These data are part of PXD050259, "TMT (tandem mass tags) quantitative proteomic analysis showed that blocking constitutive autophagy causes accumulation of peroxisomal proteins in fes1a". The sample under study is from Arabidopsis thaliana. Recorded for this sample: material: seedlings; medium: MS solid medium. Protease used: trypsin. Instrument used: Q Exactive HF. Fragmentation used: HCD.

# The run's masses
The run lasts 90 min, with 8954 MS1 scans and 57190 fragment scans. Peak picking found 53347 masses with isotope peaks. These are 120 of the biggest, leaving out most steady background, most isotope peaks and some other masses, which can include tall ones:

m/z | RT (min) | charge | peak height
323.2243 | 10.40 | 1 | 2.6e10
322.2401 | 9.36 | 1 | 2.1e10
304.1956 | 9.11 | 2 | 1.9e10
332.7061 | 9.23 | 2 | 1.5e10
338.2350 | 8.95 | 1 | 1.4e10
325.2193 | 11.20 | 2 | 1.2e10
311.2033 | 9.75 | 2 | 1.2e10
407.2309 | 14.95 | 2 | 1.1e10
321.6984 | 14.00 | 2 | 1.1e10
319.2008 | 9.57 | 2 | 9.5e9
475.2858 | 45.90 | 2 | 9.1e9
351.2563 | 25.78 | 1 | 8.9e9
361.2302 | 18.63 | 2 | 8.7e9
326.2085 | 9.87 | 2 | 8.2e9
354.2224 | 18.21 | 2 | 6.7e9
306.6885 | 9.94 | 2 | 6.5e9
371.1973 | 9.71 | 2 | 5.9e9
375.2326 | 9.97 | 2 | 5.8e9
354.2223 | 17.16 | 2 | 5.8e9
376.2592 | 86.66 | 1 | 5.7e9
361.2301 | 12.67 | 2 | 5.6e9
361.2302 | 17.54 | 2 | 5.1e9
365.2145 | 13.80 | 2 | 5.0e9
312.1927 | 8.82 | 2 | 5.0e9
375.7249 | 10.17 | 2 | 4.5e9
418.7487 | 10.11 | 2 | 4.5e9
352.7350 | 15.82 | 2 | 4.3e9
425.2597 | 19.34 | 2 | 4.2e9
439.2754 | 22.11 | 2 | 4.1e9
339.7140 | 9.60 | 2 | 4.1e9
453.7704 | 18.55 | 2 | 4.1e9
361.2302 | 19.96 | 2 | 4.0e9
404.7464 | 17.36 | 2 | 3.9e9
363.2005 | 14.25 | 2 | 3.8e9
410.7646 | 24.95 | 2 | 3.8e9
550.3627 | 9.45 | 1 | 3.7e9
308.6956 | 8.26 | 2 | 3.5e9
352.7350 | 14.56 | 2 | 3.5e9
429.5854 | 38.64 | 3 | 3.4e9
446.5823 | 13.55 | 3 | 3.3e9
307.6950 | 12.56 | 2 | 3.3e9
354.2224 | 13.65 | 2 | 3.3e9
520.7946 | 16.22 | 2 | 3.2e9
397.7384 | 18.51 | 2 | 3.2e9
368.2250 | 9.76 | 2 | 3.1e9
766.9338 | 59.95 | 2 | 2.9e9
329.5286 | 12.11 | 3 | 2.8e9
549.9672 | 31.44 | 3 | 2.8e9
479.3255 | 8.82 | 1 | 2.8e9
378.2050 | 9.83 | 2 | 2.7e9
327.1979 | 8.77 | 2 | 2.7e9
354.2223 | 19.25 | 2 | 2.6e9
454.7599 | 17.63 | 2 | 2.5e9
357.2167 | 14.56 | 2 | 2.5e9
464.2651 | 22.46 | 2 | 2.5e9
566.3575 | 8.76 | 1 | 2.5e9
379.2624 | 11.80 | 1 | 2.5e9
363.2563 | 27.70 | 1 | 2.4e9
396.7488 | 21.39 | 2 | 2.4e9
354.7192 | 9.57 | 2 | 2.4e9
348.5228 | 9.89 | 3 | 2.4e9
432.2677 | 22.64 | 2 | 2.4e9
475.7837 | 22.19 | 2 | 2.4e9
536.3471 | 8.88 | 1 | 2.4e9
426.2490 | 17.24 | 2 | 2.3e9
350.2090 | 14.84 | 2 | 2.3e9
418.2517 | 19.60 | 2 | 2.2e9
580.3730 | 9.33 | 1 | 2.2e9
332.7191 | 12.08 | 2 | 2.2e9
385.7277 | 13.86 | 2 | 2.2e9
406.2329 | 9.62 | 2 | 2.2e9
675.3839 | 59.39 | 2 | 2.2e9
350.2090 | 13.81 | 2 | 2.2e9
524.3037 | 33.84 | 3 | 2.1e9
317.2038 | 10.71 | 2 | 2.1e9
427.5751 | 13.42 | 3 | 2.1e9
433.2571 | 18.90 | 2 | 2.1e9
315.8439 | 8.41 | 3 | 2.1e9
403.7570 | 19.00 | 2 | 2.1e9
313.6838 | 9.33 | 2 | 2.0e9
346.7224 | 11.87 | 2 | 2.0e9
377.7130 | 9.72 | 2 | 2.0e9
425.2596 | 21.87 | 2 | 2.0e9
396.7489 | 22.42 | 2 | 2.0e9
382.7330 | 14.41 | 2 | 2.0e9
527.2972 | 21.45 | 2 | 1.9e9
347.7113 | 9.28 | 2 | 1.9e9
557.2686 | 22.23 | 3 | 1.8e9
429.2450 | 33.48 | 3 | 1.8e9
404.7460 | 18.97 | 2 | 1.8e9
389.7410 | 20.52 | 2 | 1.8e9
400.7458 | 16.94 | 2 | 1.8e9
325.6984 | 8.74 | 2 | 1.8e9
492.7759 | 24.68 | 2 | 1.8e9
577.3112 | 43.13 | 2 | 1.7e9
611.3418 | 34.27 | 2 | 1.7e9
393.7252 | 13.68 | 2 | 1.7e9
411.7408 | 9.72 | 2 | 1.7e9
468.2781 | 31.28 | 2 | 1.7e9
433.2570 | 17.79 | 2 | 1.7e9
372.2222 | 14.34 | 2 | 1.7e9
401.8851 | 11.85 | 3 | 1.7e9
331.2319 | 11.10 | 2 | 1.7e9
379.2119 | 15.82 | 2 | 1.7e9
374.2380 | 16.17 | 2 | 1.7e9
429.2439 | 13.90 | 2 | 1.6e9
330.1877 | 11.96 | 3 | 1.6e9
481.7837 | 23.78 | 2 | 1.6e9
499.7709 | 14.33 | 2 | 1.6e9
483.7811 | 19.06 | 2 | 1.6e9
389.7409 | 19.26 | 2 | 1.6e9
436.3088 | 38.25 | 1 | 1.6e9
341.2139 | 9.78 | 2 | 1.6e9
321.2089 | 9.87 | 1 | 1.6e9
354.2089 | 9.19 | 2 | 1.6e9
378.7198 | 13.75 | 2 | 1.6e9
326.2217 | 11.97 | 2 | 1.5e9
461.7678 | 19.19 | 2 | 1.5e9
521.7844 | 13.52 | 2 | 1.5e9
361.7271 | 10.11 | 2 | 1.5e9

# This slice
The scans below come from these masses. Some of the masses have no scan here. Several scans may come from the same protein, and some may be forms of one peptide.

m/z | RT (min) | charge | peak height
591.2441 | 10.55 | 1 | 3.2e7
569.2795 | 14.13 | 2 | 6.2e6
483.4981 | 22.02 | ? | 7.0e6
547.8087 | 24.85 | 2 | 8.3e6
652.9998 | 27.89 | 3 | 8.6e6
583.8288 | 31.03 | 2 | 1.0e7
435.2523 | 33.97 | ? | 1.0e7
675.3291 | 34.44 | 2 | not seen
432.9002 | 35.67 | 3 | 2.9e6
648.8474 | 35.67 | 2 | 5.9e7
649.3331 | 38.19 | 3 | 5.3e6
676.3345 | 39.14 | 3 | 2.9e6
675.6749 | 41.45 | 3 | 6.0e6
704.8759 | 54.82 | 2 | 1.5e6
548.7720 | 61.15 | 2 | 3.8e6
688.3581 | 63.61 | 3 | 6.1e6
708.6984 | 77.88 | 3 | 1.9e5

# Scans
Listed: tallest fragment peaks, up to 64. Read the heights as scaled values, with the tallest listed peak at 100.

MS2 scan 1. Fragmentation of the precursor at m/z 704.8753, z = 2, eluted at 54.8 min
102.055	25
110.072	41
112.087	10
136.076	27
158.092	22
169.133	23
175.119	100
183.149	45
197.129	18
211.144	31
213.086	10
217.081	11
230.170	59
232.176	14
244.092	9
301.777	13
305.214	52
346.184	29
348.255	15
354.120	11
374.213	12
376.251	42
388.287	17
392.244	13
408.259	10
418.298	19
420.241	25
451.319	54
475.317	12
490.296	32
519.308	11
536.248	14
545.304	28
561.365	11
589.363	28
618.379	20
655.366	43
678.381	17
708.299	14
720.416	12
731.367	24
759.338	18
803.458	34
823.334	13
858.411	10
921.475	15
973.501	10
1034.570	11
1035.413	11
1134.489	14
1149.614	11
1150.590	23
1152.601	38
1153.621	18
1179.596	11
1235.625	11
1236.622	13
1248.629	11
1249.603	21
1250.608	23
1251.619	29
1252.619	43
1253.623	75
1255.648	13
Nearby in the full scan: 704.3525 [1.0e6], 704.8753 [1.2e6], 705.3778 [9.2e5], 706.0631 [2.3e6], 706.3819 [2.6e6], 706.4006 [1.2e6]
Top candidate: (tmtpro)-MLEGEGLAER (0.99)
Source protein: Probable LRR receptor-like serine/threonine-protein kinase At5g65240 (At5g65240, C0LGX1) (or a close relative)
Peaks accounted for:
immonium E: 102.06
immonium R-NH3: 112.09
y1-NH3: 158.09
y1: 175.12
whole tag: 305.21
a1: 408.26
y5: 545.30
b3: 678.38
y7: 731.37
b6: 921.48
y9: 973.50

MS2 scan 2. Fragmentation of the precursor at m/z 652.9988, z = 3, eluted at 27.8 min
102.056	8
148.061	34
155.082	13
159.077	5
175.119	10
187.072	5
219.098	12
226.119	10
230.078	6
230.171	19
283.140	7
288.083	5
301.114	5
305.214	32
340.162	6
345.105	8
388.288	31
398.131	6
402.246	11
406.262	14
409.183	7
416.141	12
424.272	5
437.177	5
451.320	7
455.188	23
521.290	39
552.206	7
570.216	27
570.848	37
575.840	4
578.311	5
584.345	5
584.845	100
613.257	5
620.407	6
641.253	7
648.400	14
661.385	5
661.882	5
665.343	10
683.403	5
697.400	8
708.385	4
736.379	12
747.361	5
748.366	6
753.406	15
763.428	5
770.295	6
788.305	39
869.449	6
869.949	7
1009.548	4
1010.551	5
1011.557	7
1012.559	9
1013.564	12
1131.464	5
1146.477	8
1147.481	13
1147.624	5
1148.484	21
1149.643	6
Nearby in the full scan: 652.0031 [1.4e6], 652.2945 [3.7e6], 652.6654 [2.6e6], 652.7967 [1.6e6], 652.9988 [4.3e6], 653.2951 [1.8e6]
Top candidate: no reliable match

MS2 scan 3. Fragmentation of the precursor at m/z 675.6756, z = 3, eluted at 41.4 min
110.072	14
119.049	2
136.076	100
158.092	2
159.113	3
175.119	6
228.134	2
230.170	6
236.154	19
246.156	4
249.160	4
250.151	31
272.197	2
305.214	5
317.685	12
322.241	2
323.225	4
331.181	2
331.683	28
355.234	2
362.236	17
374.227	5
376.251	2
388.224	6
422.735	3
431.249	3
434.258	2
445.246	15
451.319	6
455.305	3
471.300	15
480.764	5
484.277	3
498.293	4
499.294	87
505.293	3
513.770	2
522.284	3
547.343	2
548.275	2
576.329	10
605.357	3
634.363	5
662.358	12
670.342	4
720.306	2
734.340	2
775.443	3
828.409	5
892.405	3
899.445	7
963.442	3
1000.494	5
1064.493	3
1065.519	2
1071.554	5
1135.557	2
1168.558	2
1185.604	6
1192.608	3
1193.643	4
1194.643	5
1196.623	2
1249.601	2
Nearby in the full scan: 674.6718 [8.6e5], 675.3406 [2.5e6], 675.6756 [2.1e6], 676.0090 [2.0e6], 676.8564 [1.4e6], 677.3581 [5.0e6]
Top candidate: (tmtpro)-VNSVNGDTTLC(cam)SNPSR (0.90)
Source protein: Translation factor GUF1 homolog, chloroplastic (At5g08650, Q9FNM5)
Peaks accounted for:
y1-NH3: 158.09
y1: 175.12
whole tag: 305.21
b3: 605.36
y6: 720.31
b9: 1192.61

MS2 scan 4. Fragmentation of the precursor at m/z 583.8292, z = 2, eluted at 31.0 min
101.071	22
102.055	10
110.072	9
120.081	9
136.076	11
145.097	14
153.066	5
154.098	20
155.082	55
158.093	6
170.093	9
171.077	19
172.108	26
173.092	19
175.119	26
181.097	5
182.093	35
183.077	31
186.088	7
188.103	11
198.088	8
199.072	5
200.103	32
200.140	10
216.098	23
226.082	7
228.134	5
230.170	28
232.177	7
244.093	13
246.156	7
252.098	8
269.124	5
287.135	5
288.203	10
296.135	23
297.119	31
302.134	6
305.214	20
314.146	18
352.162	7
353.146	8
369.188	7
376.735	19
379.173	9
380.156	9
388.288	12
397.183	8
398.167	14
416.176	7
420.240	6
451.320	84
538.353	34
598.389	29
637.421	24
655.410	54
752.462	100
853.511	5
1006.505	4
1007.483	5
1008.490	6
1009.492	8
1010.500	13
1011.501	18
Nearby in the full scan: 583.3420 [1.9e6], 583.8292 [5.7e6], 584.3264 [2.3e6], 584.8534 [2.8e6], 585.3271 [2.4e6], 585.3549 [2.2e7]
Top candidate: QANTPGFK(tmtpro) (0.99)
Source protein: Serine hydroxymethyltransferase 4 (SHM4, O23254)
Peaks accounted for:
a1: 101.07
immonium F: 120.08
PG internal: 155.08
AN-CO internal: 158.09
a2: 172.11
b2-H2O: 182.09
b2-NH3: 183.08
AN internal: 186.09
NT-CO internal: 188.10
NT-H2O internal: 198.09
b2: 200.10
NT internal: 216.10
ANT-H2O internal: 269.12
ANT internal: 287.14
b3-H2O: 296.14
b3-NH3: 297.12
whole tag: 305.21
b3: 314.15
y4²⁺: 376.74
b4-H2O: 397.18
b4-NH3: 398.17
y1: 451.32
y2: 598.39
y3: 655.41
y4: 752.46
y5: 853.51

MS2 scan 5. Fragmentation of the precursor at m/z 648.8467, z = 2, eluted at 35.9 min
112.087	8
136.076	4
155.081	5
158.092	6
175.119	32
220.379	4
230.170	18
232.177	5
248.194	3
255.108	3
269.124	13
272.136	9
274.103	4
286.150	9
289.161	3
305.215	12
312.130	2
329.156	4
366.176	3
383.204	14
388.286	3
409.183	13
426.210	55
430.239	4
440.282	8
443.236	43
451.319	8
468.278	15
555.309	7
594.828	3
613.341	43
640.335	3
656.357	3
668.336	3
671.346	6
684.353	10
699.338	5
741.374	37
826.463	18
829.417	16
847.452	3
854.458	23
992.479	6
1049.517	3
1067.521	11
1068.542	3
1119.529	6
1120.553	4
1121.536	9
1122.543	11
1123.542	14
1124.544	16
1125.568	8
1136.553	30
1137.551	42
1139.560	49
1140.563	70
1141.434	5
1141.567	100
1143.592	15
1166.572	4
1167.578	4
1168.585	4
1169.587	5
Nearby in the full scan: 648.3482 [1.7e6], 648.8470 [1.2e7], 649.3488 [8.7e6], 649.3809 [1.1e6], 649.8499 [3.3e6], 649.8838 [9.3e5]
Top candidate: (tmtpro)-YSEGIPGNR (0.99)
Source protein: Serine hydroxymethyltransferase 4 (SHM4, O23254)
Peaks accounted for:
immonium R-NH3: 112.09
immonium Y: 136.08
y1-NH3: 158.09
y1: 175.12
PGN internal: 269.12
y2-NH3: 272.14
SEG internal: 274.10
y2: 289.16
whole tag: 305.22
y3-NH3: 329.16
y4-NH3: 426.21
a1: 440.28
y4: 443.24
b1: 468.28
b2: 555.31
y6: 613.34
precursor-NH3²⁺: 640.34
a3: 656.36
b3: 684.35
b4: 741.37
a5: 826.46
y8: 829.42
b5: 854.46

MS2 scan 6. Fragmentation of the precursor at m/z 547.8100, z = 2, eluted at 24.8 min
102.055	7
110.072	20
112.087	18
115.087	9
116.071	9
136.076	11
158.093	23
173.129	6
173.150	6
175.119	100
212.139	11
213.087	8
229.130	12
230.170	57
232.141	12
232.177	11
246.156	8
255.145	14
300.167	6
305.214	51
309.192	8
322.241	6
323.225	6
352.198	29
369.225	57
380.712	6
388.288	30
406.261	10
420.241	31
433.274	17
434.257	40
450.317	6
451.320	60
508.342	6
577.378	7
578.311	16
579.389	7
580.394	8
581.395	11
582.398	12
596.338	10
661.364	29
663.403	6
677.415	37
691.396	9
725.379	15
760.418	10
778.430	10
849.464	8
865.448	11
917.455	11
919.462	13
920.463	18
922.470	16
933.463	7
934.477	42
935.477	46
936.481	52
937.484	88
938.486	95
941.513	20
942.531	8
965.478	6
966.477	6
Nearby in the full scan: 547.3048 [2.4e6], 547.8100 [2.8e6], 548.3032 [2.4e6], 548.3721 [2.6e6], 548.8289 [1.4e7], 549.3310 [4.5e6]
Top candidate: (tmtpro)-EGSLSAAR (0.99)
Source protein: At5g09770 (At5g09770, Q8LD39)
Peaks accounted for:
immonium E: 102.06
immonium R-NH3: 112.09
y1-NH3: 158.09
y1: 175.12
y2-NH3: 229.13
y2: 246.16
y3-NH3: 300.17
whole tag: 305.21
a1: 406.26
b1: 434.26
b3: 578.31
y7: 661.36
a4: 663.40
b4: 691.40
b5-H2O: 760.42
b5: 778.43
b6: 849.46

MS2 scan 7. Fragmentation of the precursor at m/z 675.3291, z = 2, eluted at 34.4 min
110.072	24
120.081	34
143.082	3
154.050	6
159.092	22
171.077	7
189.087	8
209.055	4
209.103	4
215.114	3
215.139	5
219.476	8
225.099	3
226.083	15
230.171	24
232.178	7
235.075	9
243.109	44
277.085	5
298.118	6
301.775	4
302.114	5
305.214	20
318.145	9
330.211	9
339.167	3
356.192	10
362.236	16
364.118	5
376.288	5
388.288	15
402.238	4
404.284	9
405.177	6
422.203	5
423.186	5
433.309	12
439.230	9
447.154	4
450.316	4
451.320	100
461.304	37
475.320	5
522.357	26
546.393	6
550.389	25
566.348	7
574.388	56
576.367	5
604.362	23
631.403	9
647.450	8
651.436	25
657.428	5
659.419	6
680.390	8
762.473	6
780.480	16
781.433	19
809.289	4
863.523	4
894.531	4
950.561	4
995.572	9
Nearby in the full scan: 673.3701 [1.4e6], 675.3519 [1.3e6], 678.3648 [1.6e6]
Top candidate: unknown

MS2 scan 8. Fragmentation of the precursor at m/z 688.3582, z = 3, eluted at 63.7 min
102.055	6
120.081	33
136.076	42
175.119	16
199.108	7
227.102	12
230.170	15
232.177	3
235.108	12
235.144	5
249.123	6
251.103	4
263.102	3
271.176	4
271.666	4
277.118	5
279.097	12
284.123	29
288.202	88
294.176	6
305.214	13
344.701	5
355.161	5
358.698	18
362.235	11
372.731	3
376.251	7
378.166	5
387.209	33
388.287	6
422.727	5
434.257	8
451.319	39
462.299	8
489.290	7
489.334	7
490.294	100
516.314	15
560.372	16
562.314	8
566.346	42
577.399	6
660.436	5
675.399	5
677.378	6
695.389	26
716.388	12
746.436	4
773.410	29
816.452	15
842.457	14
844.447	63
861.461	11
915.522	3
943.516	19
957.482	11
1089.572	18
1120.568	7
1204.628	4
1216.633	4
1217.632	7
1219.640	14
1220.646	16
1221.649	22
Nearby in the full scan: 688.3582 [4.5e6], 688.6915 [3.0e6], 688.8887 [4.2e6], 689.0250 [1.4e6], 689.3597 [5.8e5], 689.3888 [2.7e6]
Top candidate: (tmtpro)-GQPEGAVYDFEDK(tmtpro) (0.99)
Source protein: Serine hydroxymethyltransferase 4 (SHM4, O23254)
Peaks accounted for:
immonium E: 102.06
immonium F: 120.08
immonium Y: 136.08
PE-CO internal: 199.11
PE internal: 227.10
DF-CO internal: 235.11
FE-CO internal: 249.12
YD-CO internal: 251.10
DF internal: 263.10
FE internal: 277.12
YD internal: 279.10
PEG internal: 284.12
whole tag: 305.21
QPE internal: 355.16
b1: 362.24
VYD internal: 378.17
y1: 451.32
a2: 462.30
b2: 490.29
y2: 566.35
y3-H2O: 677.38
y3: 695.39
b4: 716.39
b5: 773.41
a6: 816.45
y4: 842.46
b6: 844.45
a7: 915.52
b7: 943.52
y5: 957.48
Apparently also in the isolation window: (tmtpro)-EQLADLDLR, 2+, precursor 688.89. Ions: y1 175.12, y2 288.20, y4 516.31, b2 562.31, b3 675.40, b4 746.44, b5 861.46, b7 1089.57

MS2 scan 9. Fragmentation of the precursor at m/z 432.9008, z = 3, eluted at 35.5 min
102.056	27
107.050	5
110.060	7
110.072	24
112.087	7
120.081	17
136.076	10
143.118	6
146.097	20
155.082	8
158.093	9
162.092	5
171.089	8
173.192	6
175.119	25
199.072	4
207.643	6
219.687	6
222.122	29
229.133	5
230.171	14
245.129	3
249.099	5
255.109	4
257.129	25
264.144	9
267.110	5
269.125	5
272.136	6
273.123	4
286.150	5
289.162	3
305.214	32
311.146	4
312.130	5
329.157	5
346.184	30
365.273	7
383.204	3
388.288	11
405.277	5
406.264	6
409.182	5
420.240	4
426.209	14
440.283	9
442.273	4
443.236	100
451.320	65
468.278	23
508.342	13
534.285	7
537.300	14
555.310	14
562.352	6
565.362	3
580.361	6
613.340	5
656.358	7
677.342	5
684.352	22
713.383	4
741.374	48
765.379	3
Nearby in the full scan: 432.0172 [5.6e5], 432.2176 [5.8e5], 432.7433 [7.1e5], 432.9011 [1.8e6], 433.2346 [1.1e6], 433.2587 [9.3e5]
Same neutral mass as scan 5, in a different charge state and at about the same time. The peaks in common include scan 5's b1, b2, b3, b4, y1, y2, y4 and y6.
Top candidate: (tmtpro)-YSEGIPGNR (0.99)
Source protein: Serine hydroxymethyltransferase 4 (SHM4, O23254)
Peaks accounted for:
immonium E: 102.06
immonium R-NH3: 112.09
immonium Y: 136.08
PG internal: 155.08
y1-NH3: 158.09
y1: 175.12
y4²⁺: 222.12
PGN internal: 269.13
y2-NH3: 272.14
y2: 289.16
whole tag: 305.21
y3-NH3: 329.16
y3: 346.18
y4-NH3: 426.21
a1: 440.28
y4: 443.24
b1: 468.28
b2-H2O: 537.30
b2: 555.31
y6: 613.34
a3: 656.36
b3: 684.35
a4: 713.38
b4: 741.37

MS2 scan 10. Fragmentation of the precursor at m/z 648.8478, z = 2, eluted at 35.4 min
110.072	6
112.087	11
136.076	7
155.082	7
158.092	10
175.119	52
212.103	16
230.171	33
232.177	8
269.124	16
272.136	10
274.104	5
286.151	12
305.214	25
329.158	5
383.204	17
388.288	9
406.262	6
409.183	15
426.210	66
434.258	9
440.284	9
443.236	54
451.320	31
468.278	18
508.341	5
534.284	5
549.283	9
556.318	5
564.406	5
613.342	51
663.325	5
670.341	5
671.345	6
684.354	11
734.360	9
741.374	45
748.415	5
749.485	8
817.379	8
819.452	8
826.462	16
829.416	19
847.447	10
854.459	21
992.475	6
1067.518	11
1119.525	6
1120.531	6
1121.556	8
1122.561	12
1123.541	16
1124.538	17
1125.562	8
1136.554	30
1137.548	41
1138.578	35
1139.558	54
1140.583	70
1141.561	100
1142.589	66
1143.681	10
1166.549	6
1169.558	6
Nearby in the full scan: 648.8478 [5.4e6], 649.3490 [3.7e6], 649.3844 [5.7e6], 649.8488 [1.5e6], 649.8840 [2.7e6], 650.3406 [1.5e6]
The same neutral mass as scan 9, at another charge and at about the same time. Shared peaks include scan 9's b1, b3, b4, y1, y4 and y6.
Top candidate: (tmtpro)-YSEGIPGNR (0.99)
Source protein: Serine hydroxymethyltransferase 4 (SHM4, O23254)
Peaks accounted for:
immonium R-NH3: 112.09
immonium Y: 136.08
y1-NH3: 158.09
y1: 175.12
PGN internal: 269.12
y2-NH3: 272.14
SEG internal: 274.10
whole tag: 305.21
y3-NH3: 329.16
y4-NH3: 426.21
a1: 440.28
y4: 443.24
b1: 468.28
y5: 556.32
y6: 613.34
b3: 684.35
b4: 741.37
a5: 826.46
y8: 829.42
b5: 854.46

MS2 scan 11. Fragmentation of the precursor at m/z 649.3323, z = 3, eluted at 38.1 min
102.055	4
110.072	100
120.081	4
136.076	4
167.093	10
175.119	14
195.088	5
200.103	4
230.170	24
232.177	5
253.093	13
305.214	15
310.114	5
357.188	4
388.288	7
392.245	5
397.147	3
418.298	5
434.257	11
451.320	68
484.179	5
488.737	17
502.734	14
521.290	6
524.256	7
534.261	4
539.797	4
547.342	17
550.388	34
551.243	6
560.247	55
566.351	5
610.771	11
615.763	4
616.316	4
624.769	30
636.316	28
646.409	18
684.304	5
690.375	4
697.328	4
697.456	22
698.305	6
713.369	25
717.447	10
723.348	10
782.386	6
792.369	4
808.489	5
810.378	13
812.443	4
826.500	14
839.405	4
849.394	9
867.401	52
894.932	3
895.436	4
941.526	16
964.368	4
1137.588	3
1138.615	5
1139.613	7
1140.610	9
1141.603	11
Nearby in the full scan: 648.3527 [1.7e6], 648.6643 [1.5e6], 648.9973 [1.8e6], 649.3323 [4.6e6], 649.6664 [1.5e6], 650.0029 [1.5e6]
Top candidate: (tmtpro)-SEDSSGHDEFVK(tmtpro) via the M+1 peak (0.99)
Source protein: Protein disulfide isomerase-like 1-6 (PDIL1-6, Q66GQ3)
Peaks accounted for:
immonium E: 102.06
immonium H: 110.07
immonium F: 120.08
GH-CO internal: 167.09
GH internal: 195.09
HD internal: 253.09
whole tag: 305.21
GHD internal: 310.11
b1: 392.25
SGHD internal: 397.15
y1: 451.32
b7²⁺: 502.73
b2: 521.29
y6²⁺: 539.80
y2: 550.39
b8-H2O²⁺: 551.24
b8²⁺: 560.25
b9-H2O²⁺: 615.76
b9²⁺: 624.77
b3: 636.32
y3: 697.46
b10²⁺: 698.31
b4: 723.35
a5: 782.39
b5-H2O: 792.37
y4-H2O: 808.49
b5: 810.38
y4: 826.50
a6: 839.41
b6-H2O: 849.39
b6: 867.40
y5: 941.53

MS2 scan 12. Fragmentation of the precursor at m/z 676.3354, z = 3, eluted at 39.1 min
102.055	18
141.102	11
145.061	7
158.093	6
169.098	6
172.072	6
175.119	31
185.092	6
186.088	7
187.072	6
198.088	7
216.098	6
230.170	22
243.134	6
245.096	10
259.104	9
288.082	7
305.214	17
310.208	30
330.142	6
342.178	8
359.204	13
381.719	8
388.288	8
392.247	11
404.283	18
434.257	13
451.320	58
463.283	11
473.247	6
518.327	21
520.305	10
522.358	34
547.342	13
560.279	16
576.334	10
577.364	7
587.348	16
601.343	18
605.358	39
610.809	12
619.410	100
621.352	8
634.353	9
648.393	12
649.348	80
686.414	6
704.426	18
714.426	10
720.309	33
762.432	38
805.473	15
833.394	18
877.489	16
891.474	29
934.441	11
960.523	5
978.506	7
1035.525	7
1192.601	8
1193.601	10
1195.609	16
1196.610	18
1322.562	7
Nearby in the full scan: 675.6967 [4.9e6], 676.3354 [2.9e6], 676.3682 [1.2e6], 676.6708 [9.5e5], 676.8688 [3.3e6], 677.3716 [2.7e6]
Top candidate: (tmtpro)-VNSVN(deam)GDTTLC(cam)SNPSR via the M+1 peak (0.90)
Source protein: Translation factor GUF1 homolog, chloroplastic (At5g08650, Q9FNM5)
Peaks accounted for:
y1-NH3: 158.09
y1: 175.12
N(deam)GD internal: 288.08
whole tag: 305.21
y3-NH3: 342.18
y3: 359.20
b1: 404.28
y4: 473.25
b2: 518.33
y5: 560.28
a3: 577.36
b3-H2O: 587.35
b3: 605.36
b4-H2O: 686.41
b4: 704.43
y6: 720.31
y7: 833.39
y8: 934.44
b9: 1193.60
y12: 1322.56

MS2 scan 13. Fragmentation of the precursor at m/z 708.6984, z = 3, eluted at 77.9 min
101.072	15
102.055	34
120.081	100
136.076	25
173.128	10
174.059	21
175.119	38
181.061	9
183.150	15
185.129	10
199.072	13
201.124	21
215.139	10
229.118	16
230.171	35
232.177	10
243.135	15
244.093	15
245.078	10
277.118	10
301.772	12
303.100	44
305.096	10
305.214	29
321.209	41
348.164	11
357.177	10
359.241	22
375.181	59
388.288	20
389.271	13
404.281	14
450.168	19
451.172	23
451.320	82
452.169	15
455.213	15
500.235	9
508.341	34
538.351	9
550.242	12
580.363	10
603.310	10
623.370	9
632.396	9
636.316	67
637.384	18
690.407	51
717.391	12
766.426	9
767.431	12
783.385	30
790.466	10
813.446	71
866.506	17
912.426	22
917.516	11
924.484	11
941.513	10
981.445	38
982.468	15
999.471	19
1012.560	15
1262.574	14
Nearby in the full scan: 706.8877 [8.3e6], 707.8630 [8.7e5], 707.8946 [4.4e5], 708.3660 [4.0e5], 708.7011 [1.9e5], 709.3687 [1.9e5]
Top candidate: (tmtpro)-TDDFESLAQPLEDIAR (0.99)
Source protein: Protein disulfide isomerase-like 1-6 (PDIL1-6, Q66GQ3)
Peaks accounted for:
immonium Q: 101.07
immonium E: 102.06
immonium F: 120.08
y1: 175.12
whole tag: 305.21
y3: 359.24
PLED internal: 455.21
y5: 603.31
b3: 636.32
b4: 783.39
y7: 813.45
b5: 912.43
y8-NH3: 924.48
y8: 941.51
b6-H2O: 981.45

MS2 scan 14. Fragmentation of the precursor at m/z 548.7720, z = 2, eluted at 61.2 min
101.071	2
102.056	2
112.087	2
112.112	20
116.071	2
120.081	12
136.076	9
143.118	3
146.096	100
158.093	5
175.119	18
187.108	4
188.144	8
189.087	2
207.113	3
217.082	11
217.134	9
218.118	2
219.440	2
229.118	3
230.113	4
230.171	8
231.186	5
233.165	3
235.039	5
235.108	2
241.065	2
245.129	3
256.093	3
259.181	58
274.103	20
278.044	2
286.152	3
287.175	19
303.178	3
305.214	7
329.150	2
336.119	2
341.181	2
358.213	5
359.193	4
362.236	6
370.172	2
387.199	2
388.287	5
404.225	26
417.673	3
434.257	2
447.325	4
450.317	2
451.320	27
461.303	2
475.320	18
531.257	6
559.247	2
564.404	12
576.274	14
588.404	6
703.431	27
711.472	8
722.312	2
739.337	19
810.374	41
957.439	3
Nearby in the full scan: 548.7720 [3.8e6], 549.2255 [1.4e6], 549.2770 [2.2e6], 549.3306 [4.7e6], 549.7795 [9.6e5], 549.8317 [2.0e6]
Top candidate: unknown

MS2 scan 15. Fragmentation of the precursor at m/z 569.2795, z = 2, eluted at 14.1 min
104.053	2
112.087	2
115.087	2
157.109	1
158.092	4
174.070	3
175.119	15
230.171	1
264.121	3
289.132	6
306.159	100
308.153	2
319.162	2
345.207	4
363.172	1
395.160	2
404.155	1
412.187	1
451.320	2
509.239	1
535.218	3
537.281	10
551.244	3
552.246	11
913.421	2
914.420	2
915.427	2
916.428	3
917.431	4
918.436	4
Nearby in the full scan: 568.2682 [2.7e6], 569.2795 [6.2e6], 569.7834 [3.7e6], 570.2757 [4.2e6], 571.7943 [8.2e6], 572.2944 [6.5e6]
Top candidate: (tmtpro)-SSYSSM(ox)R (0.40) / other (0.60)
Source protein: Short-chain dehydrogenase TIC 32, chloroplastic (TIC32, A2RVM0), if the peptide is right
Peaks accounted for:
immonium M: 104.05
immonium R-NH3: 112.09
y1-H2O: 157.11
y1-NH3: 158.09
y1: 175.12
precursor-CH4SO²⁺: 537.28

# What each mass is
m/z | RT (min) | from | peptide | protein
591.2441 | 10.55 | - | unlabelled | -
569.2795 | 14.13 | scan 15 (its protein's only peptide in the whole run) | (tmtpro)-SSYSSM(ox)R (only a guess) | TIC32, if the peptide is right (rests on one peptide)
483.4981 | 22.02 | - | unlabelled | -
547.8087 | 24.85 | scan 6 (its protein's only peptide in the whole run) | (tmtpro)-EGSLSAAR | At5g09770 (Q8LD39) (rests on one peptide)
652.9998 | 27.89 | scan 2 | unlabelled | -
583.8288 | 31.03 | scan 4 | QANTPGFK(tmtpro) | SHM4
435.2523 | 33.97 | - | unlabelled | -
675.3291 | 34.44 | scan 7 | unlabelled | -
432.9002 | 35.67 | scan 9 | (tmtpro)-YSEGIPGNR | SHM4
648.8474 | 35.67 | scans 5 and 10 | (tmtpro)-YSEGIPGNR | SHM4
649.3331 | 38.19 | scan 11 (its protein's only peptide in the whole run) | (tmtpro)-SEDSSGHDEFVK(tmtpro) via the M+1 peak | PDIL1-6 (rests on one peptide)
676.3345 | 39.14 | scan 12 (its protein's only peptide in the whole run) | (tmtpro)-VNSVN(deam)GDTTLC(cam)SNPSR via the M+1 peak | At5g08650 (rests on one peptide)
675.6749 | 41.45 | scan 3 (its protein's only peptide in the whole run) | (tmtpro)-VNSVNGDTTLC(cam)SNPSR | At5g08650 (rests on one peptide)
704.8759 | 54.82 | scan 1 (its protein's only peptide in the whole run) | (tmtpro)-MLEGEGLAER | At5g65240 (or a close relative) (rests on one peptide)
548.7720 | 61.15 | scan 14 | unlabelled | -
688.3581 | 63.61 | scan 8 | (tmtpro)-GQPEGAVYDFEDK(tmtpro) | SHM4
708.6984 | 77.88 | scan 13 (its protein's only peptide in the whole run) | (tmtpro)-TDDFESLAQPLEDIAR | PDIL1-6 (rests on one peptide)

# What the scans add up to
- Scans 4, 5, 8, 9 and 10: 3 peptides of Serine hydroxymethyltransferase 4 (SHM4, O23254). These scans cover residues 59-67, 266-278 and 305-312 of its 471 residues.
- Scans 11 and 13: 2 peptides of Protein disulfide isomerase-like 1-6 (PDIL1-6, Q66GQ3). These scans cover residues 212-223 and 316-331 of its 534 residues.